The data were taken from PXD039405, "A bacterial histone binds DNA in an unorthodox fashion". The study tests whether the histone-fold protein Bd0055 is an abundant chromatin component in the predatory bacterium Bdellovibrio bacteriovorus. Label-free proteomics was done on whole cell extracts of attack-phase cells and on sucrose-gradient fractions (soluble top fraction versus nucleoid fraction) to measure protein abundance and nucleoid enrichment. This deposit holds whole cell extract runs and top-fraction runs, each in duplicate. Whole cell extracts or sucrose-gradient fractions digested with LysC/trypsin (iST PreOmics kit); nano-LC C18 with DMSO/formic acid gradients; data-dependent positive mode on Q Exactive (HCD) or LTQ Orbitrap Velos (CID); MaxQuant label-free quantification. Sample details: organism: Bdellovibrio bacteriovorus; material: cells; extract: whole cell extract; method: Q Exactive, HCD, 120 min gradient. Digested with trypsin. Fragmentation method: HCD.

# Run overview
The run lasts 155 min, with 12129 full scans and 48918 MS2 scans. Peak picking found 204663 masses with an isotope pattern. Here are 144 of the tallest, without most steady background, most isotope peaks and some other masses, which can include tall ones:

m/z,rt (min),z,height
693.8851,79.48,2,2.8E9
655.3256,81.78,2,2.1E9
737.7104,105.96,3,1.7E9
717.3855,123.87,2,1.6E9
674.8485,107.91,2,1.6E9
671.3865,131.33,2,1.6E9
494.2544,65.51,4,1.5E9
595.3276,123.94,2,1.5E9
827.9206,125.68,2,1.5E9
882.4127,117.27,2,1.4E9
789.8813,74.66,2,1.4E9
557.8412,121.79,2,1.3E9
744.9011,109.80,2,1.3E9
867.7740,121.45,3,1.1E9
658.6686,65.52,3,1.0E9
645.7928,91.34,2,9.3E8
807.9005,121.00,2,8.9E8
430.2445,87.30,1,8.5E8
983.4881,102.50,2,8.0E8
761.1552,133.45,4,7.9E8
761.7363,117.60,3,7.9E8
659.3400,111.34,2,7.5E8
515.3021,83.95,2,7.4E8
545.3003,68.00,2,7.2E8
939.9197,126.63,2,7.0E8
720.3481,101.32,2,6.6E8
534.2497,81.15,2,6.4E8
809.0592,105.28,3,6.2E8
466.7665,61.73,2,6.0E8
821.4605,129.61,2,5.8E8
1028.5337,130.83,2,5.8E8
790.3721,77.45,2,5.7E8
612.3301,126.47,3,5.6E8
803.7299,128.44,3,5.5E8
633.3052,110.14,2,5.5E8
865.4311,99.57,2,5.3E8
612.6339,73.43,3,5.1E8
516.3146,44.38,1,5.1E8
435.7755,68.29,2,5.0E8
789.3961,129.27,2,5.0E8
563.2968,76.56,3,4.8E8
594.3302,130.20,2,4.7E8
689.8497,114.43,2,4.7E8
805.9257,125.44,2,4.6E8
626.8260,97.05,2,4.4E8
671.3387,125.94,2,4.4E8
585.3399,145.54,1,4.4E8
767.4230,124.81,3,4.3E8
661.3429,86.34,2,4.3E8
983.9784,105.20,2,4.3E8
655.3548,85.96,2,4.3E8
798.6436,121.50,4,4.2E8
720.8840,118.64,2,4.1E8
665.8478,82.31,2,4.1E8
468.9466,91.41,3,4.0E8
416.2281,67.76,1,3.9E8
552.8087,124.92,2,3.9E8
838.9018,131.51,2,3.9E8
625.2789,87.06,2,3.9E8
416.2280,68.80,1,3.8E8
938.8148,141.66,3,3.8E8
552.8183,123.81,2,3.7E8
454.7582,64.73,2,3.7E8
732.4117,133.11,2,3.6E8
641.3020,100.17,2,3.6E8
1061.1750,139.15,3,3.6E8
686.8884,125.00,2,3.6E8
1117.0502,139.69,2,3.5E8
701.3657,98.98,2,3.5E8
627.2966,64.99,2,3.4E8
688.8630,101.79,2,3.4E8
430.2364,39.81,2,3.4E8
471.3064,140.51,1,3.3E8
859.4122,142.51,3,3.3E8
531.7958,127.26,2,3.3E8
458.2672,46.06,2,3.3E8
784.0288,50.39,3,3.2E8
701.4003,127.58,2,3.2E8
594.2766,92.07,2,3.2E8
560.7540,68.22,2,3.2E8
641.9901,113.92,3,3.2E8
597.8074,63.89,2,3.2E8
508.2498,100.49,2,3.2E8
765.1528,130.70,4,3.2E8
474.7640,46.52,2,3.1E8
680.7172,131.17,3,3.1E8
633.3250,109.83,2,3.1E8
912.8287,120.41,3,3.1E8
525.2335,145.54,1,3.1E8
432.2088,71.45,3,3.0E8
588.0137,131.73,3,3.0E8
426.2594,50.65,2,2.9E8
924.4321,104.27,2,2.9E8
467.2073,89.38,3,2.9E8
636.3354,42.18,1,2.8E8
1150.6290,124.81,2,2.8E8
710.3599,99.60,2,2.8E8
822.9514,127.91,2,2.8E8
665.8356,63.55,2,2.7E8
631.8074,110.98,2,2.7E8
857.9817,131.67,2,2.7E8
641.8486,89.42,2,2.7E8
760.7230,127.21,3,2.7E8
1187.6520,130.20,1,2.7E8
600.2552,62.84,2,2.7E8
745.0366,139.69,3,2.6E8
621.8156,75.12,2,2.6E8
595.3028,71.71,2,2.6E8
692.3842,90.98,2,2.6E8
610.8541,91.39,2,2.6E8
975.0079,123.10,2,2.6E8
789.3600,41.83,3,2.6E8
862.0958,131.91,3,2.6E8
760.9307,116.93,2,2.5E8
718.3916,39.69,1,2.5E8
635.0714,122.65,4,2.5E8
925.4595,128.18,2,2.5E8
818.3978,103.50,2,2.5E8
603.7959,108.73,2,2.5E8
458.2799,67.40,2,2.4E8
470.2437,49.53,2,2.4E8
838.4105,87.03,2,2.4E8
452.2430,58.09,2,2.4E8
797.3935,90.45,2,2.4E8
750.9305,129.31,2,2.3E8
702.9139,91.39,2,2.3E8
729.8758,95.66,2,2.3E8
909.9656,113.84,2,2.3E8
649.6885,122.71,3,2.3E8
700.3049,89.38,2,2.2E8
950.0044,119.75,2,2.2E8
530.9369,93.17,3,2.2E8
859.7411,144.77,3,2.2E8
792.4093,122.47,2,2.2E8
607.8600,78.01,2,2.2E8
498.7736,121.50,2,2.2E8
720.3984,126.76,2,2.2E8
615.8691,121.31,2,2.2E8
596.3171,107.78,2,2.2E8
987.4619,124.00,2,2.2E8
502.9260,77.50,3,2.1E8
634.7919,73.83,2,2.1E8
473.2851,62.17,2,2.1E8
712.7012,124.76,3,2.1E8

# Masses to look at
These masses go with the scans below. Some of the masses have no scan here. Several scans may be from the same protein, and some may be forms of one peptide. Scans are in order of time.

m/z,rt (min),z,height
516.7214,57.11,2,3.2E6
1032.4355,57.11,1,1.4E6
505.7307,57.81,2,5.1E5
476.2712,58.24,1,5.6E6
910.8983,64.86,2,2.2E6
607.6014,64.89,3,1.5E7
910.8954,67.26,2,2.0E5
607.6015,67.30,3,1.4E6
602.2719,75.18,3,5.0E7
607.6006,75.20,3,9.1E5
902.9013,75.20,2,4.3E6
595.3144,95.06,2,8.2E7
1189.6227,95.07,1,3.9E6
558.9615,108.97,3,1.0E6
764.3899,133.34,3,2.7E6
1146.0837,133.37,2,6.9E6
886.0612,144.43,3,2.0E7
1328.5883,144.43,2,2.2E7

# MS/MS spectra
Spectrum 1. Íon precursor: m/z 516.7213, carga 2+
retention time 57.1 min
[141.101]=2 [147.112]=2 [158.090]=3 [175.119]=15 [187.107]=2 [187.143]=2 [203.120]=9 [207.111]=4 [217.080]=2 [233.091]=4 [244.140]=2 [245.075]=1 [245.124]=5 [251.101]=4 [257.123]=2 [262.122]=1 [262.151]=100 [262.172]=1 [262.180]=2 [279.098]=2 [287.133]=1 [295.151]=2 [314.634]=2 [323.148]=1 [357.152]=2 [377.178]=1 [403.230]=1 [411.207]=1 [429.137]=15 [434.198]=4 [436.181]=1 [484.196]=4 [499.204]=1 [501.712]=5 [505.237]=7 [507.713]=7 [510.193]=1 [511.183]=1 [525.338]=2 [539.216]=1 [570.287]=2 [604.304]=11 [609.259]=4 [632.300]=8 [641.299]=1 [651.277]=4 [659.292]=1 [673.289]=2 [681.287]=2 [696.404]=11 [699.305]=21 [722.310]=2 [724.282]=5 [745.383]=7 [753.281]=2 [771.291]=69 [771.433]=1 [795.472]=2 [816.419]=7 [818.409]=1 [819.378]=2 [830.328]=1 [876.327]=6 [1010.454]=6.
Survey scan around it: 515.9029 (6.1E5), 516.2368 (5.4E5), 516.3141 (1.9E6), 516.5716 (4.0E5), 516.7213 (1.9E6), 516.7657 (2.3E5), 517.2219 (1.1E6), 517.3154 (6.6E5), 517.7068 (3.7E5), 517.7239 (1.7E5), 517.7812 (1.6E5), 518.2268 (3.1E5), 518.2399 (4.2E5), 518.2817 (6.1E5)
Proposed peptide: GSFDVAGDSR plus a sodium ion in place of a proton (+21.982 Da), site not determined
Probability: 90%
Other possibilities: -
Source protein: Uncharacterized protein (Bd2005, Q6MLK3)
Interpreted peaks:
y1 +R: 175.119
y2 +S: 262.151
y3 +D: 377.178
y4 +G: 434.198
y5 +A: 505.237
y6 +V: 604.304
b4: 429.137
b8: 771.291
y1-17: 158.090
y2-18: 244.140
y2-17: 245.124
y7-17: 724.282
y8-17(2+): 436.181
b5-18: 510.193
b8-18: 753.281
prec-18(2+): 507.713

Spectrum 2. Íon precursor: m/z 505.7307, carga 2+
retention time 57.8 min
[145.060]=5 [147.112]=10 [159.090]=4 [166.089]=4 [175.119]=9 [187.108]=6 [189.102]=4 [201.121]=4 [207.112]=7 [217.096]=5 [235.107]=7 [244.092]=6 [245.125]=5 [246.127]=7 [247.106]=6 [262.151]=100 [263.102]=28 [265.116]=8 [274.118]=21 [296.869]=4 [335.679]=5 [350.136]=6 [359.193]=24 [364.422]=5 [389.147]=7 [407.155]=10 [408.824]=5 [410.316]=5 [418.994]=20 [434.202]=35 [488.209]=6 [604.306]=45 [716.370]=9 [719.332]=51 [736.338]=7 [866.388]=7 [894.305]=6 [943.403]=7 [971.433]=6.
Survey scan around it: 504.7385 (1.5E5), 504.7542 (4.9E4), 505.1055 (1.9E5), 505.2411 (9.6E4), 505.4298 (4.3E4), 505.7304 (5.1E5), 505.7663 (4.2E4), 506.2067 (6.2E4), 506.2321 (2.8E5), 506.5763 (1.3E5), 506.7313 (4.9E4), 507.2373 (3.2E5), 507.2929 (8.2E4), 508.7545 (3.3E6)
Against scan 1, this peptide measures about 21.98 Da lighter. Shared peaks include scan 1's y1, y2, y4 and y6. Moved by the same mass: that scan's b4 to 407.155.
Proposed peptide: GSFDVAGDSR
Probability: 99%
Other possibilities: -
Source protein: Uncharacterized protein (Bd2005, Q6MLK3)
Interpreted peaks:
y1 +R: 175.119
y2 +S: 262.151
y4 +GD: 434.202
y6 +VA: 604.306
y7 +D: 719.332
b2 +GS: 145.060
b4 +FD: 407.155
y2-17: 245.125
b3-18: 274.118
b4-18: 389.147
b5-18: 488.209
int(SF-28): 207.112
int(SF-18): 217.096
int(SF): 235.107
int(AGD): 244.092
int(FD): 263.102
int(SFD): 350.136

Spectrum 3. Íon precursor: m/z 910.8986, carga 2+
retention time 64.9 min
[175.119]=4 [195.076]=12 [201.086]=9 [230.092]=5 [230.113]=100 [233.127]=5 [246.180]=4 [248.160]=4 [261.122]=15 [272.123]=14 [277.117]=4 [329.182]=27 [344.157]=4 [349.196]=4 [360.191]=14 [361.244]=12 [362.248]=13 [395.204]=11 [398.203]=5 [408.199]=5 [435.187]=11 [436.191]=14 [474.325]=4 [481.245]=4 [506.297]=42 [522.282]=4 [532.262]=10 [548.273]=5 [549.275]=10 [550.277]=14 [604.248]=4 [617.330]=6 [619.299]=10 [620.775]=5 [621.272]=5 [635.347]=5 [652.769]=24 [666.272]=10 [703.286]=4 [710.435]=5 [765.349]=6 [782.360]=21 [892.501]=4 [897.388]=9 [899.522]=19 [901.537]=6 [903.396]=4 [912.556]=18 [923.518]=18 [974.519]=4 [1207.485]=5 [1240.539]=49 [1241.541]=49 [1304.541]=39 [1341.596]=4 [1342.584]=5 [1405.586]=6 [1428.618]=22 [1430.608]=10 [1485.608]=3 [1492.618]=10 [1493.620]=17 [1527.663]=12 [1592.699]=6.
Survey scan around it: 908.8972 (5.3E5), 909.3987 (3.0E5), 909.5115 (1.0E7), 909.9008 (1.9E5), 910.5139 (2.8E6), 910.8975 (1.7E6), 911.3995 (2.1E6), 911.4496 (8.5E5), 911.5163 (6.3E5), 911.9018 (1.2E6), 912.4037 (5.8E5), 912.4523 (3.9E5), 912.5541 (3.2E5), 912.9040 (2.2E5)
Proposed peptide: TQVSTPYM(ox)DYSHGYR
Probability: 99%
Other possibilities: -
Source protein: Uncharacterized protein (Bd2005, Q6MLK3)
Interpreted peaks:
y1 +R: 175.119
y3 +GY: 395.204
y4 +H: 532.262
y5 +S: 619.299
y6 +Y: 782.360
y7 +D: 897.388
y9 +YM(ox): 1207.485
y9(2+): 604.248
y10 +P: 1304.541
y10(2+): 652.769
y11 +T: 1405.586
y12 +S: 1492.618
b2 +TQ: 230.113
b3 +V: 329.182
y10-64: 1240.539
y10-64(2+): 620.775
y12-64: 1428.618
b4-18: 398.203
y10-64(2+) isotope: 621.272
y10-64 isotope: 1241.541
y12 isotope: 1493.620

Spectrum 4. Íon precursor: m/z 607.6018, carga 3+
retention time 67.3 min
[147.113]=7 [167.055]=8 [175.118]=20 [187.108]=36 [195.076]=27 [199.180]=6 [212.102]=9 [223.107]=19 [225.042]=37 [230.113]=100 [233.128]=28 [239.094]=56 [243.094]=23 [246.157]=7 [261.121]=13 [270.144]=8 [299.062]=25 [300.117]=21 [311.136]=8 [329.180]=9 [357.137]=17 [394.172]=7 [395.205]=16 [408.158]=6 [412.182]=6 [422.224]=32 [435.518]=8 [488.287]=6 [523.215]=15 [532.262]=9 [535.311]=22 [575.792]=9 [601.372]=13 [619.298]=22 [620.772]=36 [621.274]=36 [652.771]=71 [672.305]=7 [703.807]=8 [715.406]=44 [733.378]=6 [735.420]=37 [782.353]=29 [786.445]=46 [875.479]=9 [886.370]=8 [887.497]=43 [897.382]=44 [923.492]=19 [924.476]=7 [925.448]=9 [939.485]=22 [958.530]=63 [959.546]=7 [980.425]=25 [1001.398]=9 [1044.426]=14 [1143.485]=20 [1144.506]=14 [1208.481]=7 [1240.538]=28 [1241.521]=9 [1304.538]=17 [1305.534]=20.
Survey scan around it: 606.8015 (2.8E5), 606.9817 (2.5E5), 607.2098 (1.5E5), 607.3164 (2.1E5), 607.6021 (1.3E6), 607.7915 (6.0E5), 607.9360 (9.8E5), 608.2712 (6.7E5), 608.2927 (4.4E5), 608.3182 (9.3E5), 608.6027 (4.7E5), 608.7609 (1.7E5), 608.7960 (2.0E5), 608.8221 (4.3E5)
The same neutral mass as scan 3, in a different charge state, but 2 min later. Recurring here: scan 3's y1, y3, y4, y5, y6, y7, y10 and y10(2+).
Proposed peptide: TQVSTPYM(ox)DYSHGYR
Probability: 99%
Other possibilities: -
Source protein: Uncharacterized protein (Bd2005, Q6MLK3)
Interpreted peaks:
y1 +R: 175.118
y3 +GY: 395.205
y4 +H: 532.262
y5 +S: 619.298
y6 +Y: 782.353
y7 +D: 897.382
y8 +M(ox): 1044.426
y10 +PY: 1304.538
y10(2+): 652.771
b2 +TQ: 230.113
b3 +V: 329.180
y8-64: 980.425
y9-64: 1143.485
y10-64: 1240.538
y10-64(2+): 620.772
b2-18: 212.102
int(PYM(ox)): 408.158
y10-64(2+) isotope: 621.274
y10 isotope: 1305.534

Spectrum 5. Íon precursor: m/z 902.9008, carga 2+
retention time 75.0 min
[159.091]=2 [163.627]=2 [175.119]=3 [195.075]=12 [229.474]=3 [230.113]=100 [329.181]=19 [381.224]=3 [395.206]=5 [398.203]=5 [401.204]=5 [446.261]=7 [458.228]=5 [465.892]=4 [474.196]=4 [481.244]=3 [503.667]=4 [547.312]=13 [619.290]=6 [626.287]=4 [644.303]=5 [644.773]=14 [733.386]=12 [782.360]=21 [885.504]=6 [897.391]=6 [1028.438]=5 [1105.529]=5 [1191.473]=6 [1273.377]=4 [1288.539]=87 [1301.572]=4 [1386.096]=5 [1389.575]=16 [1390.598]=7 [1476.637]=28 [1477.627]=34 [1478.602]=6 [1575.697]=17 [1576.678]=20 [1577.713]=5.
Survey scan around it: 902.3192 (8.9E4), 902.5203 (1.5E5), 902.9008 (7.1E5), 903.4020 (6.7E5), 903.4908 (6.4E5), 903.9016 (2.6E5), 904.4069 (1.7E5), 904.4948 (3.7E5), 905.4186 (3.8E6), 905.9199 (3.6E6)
Against scan 3, this peptide measures about 16.00 Da lighter. Shared peaks include scan 3's b2, b3, y1, y3, y5, y6 and y7. Shifted by that mass, divided by the ion's charge: scan 3's y9 to 1191.473, y10 to 1288.539, y10(2+) to 644.773, y11 to 1389.575, y12 to 1476.637.
Proposed peptide: TQVSTPYMDYSHGYR
Probability: 99%
Other possibilities: -
Source protein: Uncharacterized protein (Bd2005, Q6MLK3)
Interpreted peaks:
y1 +R: 175.119
y3 +GY: 395.206
y5 +SH: 619.290
y6 +Y: 782.360
y7 +D: 897.391
y8 +M: 1028.438
y9 +Y: 1191.473
y10 +P: 1288.539
y10(2+): 644.773
y11 +T: 1389.575
y12 +S: 1476.637
y13 +V: 1575.697
b2 +TQ: 230.113
b3 +V: 329.181
b4-18: 398.203

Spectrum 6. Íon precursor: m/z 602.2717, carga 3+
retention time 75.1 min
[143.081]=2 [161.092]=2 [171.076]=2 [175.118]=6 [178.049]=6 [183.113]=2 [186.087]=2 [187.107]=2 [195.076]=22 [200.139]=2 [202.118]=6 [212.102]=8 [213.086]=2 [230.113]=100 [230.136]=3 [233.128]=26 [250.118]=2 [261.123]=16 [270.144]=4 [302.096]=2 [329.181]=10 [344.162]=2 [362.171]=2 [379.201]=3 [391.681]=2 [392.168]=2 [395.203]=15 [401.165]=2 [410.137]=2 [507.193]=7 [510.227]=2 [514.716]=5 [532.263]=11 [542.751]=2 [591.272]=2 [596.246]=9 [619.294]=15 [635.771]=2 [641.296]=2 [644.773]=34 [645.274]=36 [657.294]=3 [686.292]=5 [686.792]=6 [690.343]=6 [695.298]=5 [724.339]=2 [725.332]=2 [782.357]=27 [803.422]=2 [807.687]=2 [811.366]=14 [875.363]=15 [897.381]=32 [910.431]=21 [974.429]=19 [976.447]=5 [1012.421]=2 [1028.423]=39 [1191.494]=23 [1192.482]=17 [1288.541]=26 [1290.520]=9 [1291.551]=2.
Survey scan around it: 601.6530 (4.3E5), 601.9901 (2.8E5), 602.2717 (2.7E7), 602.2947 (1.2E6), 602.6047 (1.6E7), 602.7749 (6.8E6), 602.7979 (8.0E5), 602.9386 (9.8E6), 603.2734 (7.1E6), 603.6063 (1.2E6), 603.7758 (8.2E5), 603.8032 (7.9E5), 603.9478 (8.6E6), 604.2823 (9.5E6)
Same neutral mass as scan 5, in a different charge state and at about the same time. The peaks in common include that scan's y3, y5, y6, y7, y8, y9, y10 and y10(2+).
Proposed peptide: TQVSTPYMDYSHGYR
Probability: 99%
Other possibilities: -
Source protein: Uncharacterized protein (Bd2005, Q6MLK3)
Interpreted peaks:
y1 +R: 175.118
y3 +GY: 395.203
y4 +H: 532.263
y5 +S: 619.294
y6 +Y: 782.357
y6(2+): 391.681
y7 +D: 897.381
y8 +M: 1028.423
y8(2+): 514.716
y9 +Y: 1191.494
y9(2+): 596.246
y10 +P: 1288.541
y10(2+): 644.773
y11(2+) +T: 695.298
b2 +TQ: 230.113
b3 +V: 329.181
y10-18(2+): 635.771
y11-18(2+): 686.292
b2-18: 212.102
b2-17: 213.086
a2: 202.118
int(VS): 187.107
int(PY-28): 233.128
int(PY): 261.123
int(TPY-18): 344.162
int(TPY): 362.171
int(YMD): 410.137
int(PYMD): 507.193
y10(2+) isotope: 645.274
y11-18(2+) isotope: 686.792

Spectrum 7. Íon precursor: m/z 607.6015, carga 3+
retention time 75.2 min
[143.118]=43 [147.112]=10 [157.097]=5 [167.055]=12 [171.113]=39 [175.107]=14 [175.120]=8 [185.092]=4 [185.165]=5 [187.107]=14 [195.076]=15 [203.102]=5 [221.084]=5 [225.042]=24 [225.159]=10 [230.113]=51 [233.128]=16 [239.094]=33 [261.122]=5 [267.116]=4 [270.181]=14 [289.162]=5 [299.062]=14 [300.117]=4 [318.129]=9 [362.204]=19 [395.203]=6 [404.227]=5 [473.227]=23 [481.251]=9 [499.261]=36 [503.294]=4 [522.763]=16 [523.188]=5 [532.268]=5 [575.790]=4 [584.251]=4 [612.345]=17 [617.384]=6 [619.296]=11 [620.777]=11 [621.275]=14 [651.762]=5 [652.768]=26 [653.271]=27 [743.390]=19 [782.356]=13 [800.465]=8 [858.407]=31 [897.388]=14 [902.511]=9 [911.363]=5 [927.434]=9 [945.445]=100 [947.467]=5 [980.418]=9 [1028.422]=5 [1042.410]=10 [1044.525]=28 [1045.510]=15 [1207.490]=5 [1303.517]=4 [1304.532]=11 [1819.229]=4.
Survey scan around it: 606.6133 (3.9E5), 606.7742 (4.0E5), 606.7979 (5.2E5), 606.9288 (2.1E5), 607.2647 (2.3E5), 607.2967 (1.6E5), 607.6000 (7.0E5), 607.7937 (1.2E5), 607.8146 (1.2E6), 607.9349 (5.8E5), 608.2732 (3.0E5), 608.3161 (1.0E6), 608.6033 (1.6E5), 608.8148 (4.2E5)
Same neutral mass as scan 3, at another charge, but 10 min later. Shared peaks include that scan's y3, y4, y5, y6, y7, y9, y10 and y10(2+).
Proposed peptide: TQVSTPYM(ox)DYSHGYR
Probability: 99%
Other possibilities: -
Source protein: Uncharacterized protein (Bd2005, Q6MLK3)
Interpreted peaks:
y1 +R: 175.120
y3 +GY: 395.203
y4 +H: 532.268
y5 +S: 619.296
y6 +Y: 782.356
y7 +D: 897.388
y9 +YM(ox): 1207.490
y10 +P: 1304.532
y10(2+): 652.768
b2 +TQ: 230.113
y8-64: 980.418
y10-64(2+): 620.777
y10-64(2+) isotope: 621.275
y10(2+) isotope: 653.271
Likely interfering peptide: GLVSDMIHGGTK [z=2] - y1 147.112, b2 171.113, b3 270.181, y4 362.204, y5 499.261, y6 612.345, y7 743.390, y9 945.445

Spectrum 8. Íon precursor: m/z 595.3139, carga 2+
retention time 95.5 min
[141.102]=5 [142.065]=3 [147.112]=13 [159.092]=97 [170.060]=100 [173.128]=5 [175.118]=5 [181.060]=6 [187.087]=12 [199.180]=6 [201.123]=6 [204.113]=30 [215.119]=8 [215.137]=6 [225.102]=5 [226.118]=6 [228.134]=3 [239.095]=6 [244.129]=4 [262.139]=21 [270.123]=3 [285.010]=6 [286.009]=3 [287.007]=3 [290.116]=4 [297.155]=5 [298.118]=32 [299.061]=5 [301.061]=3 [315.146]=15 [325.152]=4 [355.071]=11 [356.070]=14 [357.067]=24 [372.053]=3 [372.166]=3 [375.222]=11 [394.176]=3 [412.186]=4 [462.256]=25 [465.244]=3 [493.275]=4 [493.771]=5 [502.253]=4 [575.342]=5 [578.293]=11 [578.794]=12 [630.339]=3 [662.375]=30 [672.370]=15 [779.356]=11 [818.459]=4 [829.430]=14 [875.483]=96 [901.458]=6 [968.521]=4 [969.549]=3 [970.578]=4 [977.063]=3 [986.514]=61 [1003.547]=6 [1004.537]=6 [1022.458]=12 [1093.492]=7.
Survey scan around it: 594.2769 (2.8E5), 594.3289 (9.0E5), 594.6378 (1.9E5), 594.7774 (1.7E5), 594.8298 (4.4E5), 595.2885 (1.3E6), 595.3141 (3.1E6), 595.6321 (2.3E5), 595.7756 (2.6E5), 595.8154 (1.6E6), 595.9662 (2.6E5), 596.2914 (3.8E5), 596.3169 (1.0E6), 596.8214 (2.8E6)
Proposed peptide: WQGGVSLSLDK
Probability: 99%
Other possibilities: -
Source protein: Uncharacterized protein (Bd2005, Q6MLK3)
Interpreted peaks:
y1 +K: 147.112
y2 +D: 262.139
y3 +L: 375.222
y4 +S: 462.256
y5 +L: 575.342
y6 +S: 662.375
y8 +GV: 818.459
y9 +G: 875.483
y10 +Q: 1003.547
b2 +WQ: 315.146
b3 +G: 372.166
y2-18: 244.129
y10-17: 986.514
y10-18(2+): 493.275
y10-17(2+): 493.771
b2-17: 298.118
int(SL-28): 173.128
int(SL): 201.123
immonium W: 159.092

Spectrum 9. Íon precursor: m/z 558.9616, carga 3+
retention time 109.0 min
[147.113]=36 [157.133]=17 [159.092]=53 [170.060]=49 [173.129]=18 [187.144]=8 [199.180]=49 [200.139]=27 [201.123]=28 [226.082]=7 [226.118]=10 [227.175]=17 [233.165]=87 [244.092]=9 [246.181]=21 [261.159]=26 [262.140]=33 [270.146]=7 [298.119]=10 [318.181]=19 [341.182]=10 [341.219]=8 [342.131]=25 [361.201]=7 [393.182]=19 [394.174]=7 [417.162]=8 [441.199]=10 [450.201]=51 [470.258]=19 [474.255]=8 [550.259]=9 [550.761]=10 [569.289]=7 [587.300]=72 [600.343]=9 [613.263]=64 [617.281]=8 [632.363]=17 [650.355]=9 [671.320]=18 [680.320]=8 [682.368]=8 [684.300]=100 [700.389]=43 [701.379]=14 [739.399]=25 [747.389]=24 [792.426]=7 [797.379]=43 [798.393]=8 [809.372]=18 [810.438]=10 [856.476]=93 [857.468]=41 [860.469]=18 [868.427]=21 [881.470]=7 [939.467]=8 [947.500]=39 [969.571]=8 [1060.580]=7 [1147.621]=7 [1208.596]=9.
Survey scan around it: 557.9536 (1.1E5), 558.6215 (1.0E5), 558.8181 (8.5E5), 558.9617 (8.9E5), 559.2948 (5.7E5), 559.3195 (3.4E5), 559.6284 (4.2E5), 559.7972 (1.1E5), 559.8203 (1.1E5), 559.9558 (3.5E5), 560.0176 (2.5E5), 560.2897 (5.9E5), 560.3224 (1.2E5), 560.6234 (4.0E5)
Against scan 8, this peptide measures about 485.25 Da heavier. Shared peaks include scan 8's y1. Shifted by that mass: scan 8's y2 to 747.389 (y6 here), y3 to 860.469 (y7 here), y4 to 947.500 (y8 here), y5 to 1060.580 (y9 here), y6 to 1147.621 (y10 here).
Proposed peptide: WQGGVSLSLDK(cm)DIAK
Probability: 70%
Other possibilities: none of these (prob. 30%)
Source protein: Uncharacterized protein (Bd2005, Q6MLK3), if the peptide is right
Interpreted peaks:
y1 +K: 147.113
y5: 632.363
y6 +D: 747.389
y7 +L: 860.469
y8 +S: 947.500
y8(2+): 474.255
y9 +L: 1060.580
y10 +S: 1147.621
y2-18: 200.139
y2-17: 201.123
b2-17: 298.119
immonium W: 159.092

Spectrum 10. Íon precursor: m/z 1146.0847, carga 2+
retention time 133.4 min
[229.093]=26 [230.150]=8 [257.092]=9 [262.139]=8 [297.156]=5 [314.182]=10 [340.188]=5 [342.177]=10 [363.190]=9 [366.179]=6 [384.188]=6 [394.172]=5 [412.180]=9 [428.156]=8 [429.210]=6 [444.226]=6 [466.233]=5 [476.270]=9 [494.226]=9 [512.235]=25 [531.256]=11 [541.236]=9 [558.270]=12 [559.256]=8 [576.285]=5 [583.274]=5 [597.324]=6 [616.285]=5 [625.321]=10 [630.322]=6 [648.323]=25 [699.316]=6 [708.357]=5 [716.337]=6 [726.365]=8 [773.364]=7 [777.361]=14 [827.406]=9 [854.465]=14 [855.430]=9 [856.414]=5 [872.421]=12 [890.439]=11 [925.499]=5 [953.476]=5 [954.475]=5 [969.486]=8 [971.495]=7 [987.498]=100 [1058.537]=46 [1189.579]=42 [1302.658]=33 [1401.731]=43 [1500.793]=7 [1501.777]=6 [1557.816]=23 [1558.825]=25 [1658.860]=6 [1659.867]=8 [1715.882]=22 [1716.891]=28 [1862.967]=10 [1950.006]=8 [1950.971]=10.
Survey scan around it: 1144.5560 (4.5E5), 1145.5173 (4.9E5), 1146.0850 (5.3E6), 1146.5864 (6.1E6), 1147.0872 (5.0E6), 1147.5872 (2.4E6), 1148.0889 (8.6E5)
Proposed peptide: GGNLSFGTGVVIMAPLEGDITKD
Probability: 99%
Other possibilities: -
Source protein: Uncharacterized protein (Bd2005, Q6MLK3)
Interpreted peaks:
y2 +KD: 262.139
y3 +T: 363.190
y4 +I: 476.270
y6 +GD: 648.323
y7 +E: 777.361
y9 +PL: 987.498
y10 +A: 1058.537
y11 +M: 1189.579
y12 +I: 1302.658
y14 +VV: 1500.793
y15 +G: 1557.816
y16 +T: 1658.860
y17 +G: 1715.882
y18 +F: 1862.967
y19 +S: 1950.006
b3 +GGN: 229.093
b4 +L: 342.177
b5 +S: 429.210
b6 +F: 576.285
b10: 890.439
b15: 1401.731
y9-18: 969.486
b5-17: 412.180
b6-18: 558.270
b6-17: 559.256
b8-18: 716.337
b9-18: 773.364
b10-18: 872.421
b11-18: 971.495
a4: 314.182
int(TK): 230.150
int(PLE): 340.188
int(PLEGD): 512.235
int(PLEGDI): 625.321
y15 isotope: 1558.825
y16 isotope: 1659.867
y17 isotope: 1716.891

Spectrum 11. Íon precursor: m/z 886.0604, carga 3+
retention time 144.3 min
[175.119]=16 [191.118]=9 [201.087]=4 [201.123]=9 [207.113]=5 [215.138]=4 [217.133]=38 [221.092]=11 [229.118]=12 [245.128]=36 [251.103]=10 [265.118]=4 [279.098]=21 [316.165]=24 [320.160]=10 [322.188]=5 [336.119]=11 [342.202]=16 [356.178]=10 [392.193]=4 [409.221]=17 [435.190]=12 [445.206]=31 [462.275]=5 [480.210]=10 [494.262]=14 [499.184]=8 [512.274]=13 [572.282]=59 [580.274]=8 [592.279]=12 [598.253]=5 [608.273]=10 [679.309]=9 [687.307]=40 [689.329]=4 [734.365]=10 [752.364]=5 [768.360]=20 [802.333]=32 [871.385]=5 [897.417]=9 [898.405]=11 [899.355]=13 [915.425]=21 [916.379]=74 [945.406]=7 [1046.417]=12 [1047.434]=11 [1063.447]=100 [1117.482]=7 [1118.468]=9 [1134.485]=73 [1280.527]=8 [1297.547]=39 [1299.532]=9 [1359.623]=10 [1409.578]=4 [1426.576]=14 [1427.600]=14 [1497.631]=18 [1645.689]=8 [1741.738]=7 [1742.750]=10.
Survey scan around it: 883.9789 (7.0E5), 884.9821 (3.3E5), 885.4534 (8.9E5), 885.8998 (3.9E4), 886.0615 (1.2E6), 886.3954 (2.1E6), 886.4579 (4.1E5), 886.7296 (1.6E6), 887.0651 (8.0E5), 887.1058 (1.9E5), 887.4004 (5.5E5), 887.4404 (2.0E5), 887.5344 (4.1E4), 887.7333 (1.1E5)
Proposed peptide: YDYGVGLFPFAEYAFNDDYSFR
Probability: 99%
Other possibilities: -
Source protein: Uncharacterized protein (Bd2005, Q6MLK3)
Interpreted peaks:
y1 +R: 175.119
y2 +F: 322.188
y3 +S: 409.221
y4 +Y: 572.282
y5 +D: 687.307
y6 +D: 802.333
y7 +N: 916.379
y8 +F: 1063.447
y9 +A: 1134.485
y10 +Y: 1297.547
y11 +E: 1426.576
y12 +A: 1497.631
y14 +PF: 1741.738
y14(2+): 871.385
b2 +YD: 279.098
b4 +YG: 499.184
b5 +V: 598.253
b7 +GL: 768.360
b8 +F: 915.425
b12: 1359.623
y3-17: 392.193
y7-17: 899.355
y8-17: 1046.417
y10-17: 1280.527
y11-17: 1409.578
b8-18: 897.417
a2: 251.103
int(AE): 201.087
int(FP-28): 217.133
int(YG): 221.092
int(FP): 245.128
int(PFA): 316.165
int(YGV): 320.160
int(DYG): 336.119
int(DYGV): 435.190
int(PFAE): 445.206
int(PFAEY): 608.273
int(PFAEYA): 679.309
y14 isotope: 1742.750

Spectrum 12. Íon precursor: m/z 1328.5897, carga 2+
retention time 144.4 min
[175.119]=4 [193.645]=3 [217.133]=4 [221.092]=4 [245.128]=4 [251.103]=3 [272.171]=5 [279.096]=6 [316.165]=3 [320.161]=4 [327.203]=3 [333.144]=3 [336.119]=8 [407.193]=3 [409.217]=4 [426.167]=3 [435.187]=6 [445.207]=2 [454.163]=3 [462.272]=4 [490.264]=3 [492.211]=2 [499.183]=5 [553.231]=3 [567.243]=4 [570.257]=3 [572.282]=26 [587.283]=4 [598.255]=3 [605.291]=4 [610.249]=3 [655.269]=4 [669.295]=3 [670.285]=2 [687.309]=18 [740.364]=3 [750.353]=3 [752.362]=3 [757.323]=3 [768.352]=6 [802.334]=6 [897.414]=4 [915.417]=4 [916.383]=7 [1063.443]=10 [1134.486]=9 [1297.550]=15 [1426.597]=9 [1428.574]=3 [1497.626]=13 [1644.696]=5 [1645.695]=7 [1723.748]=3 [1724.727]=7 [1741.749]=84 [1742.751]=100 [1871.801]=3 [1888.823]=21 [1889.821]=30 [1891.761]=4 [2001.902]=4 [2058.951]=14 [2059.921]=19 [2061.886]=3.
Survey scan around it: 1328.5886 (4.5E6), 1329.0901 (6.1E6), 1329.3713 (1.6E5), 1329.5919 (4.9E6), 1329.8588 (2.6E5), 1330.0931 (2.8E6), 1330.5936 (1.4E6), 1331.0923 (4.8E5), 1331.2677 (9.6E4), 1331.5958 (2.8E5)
Same neutral mass as scan 11, in a different charge state and at about the same time. Recurring here: scan 11's y6, y7, y8, y9, y10, y11, y12 and y14.
Proposed peptide: YDYGVGLFPFAEYAFNDDYSFR
Probability: 98%
Other possibilities: -
Source protein: Uncharacterized protein (Bd2005, Q6MLK3)
Interpreted peaks:
y1 +R: 175.119
y3 +SF: 409.217
y4 +Y: 572.282
y5 +D: 687.309
y6 +D: 802.334
y7 +N: 916.383
y8 +F: 1063.443
y9 +A: 1134.486
y10 +Y: 1297.550
y11 +E: 1426.597
y12 +A: 1497.626
y13 +F: 1644.696
y14 +P: 1741.749
y15 +F: 1888.823
y16 +L: 2001.902
y17 +G: 2058.951
b2 +YD: 279.096
b4 +YG: 499.183
b5 +V: 598.255
b6 +G: 655.269
b7 +L: 768.352
b8 +F: 915.417
y5-18: 669.295
y5-17: 670.285
y14-18: 1723.748
y14-17: 1724.727
y15-17: 1871.801
b7-18: 750.353
b8-18: 897.414
a2: 251.103
a5: 570.257
a7: 740.364
int(FP-28): 217.133
int(YG): 221.092
int(FP): 245.128
int(PFA): 316.165
int(YGV): 320.161
int(GVGL): 327.203
int(DYG): 336.119
int(DYGV): 435.187
int(PFAE): 445.207
y13 isotope: 1645.695
y14 isotope: 1742.751
y15 isotope: 1889.821

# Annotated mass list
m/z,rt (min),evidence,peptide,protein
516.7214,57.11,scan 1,"GSFDVAGDSR, carrying a sodium ion in place of a proton (+21.982 Da) at an undetermined site",Uncharacterized protein (Q6MLK3)
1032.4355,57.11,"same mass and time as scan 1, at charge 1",GSFDVAGDSR with a sodium ion in place of a proton (+21.982 Da); the site is not settled,Uncharacterized protein (Q6MLK3)
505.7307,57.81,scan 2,GSFDVAGDSR,Uncharacterized protein (Q6MLK3)
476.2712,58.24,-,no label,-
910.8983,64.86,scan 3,TQVSTPYM(ox)DYSHGYR,Uncharacterized protein (Q6MLK3)
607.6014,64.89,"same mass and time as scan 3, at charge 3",TQVSTPYM(ox)DYSHGYR,Uncharacterized protein (Q6MLK3)
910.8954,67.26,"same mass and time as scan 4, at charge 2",TQVSTPYM(ox)DYSHGYR,Uncharacterized protein (Q6MLK3)
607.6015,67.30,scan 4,TQVSTPYM(ox)DYSHGYR,Uncharacterized protein (Q6MLK3)
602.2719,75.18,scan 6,TQVSTPYMDYSHGYR,Uncharacterized protein (Q6MLK3)
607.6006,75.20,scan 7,TQVSTPYM(ox)DYSHGYR,Uncharacterized protein (Q6MLK3)
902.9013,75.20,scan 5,TQVSTPYMDYSHGYR,Uncharacterized protein (Q6MLK3)
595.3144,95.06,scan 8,WQGGVSLSLDK,Uncharacterized protein (Q6MLK3)
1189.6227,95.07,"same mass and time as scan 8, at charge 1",WQGGVSLSLDK,Uncharacterized protein (Q6MLK3)
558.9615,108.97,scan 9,WQGGVSLSLDK(cm)DIAK (uncertain),"Uncharacterized protein (Q6MLK3), if the peptide is right"
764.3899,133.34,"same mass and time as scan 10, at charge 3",GGNLSFGTGVVIMAPLEGDITKD,Uncharacterized protein (Q6MLK3)
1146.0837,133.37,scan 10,GGNLSFGTGVVIMAPLEGDITKD,Uncharacterized protein (Q6MLK3)
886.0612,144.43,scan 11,YDYGVGLFPFAEYAFNDDYSFR,Uncharacterized protein (Q6MLK3)
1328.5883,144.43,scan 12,YDYGVGLFPFAEYAFNDDYSFR,Uncharacterized protein (Q6MLK3)

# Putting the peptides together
- Scans 1, 2, 3, 4, 5, 6, 7, 8, 10, 11 and 12: 5 peptides of Uncharacterized protein (Bd2005, Q6MLK3). These scans cover residues 117-139, 155-169, 214-224 and 229-260 of its 325 residues. Scan 9 may belong here too.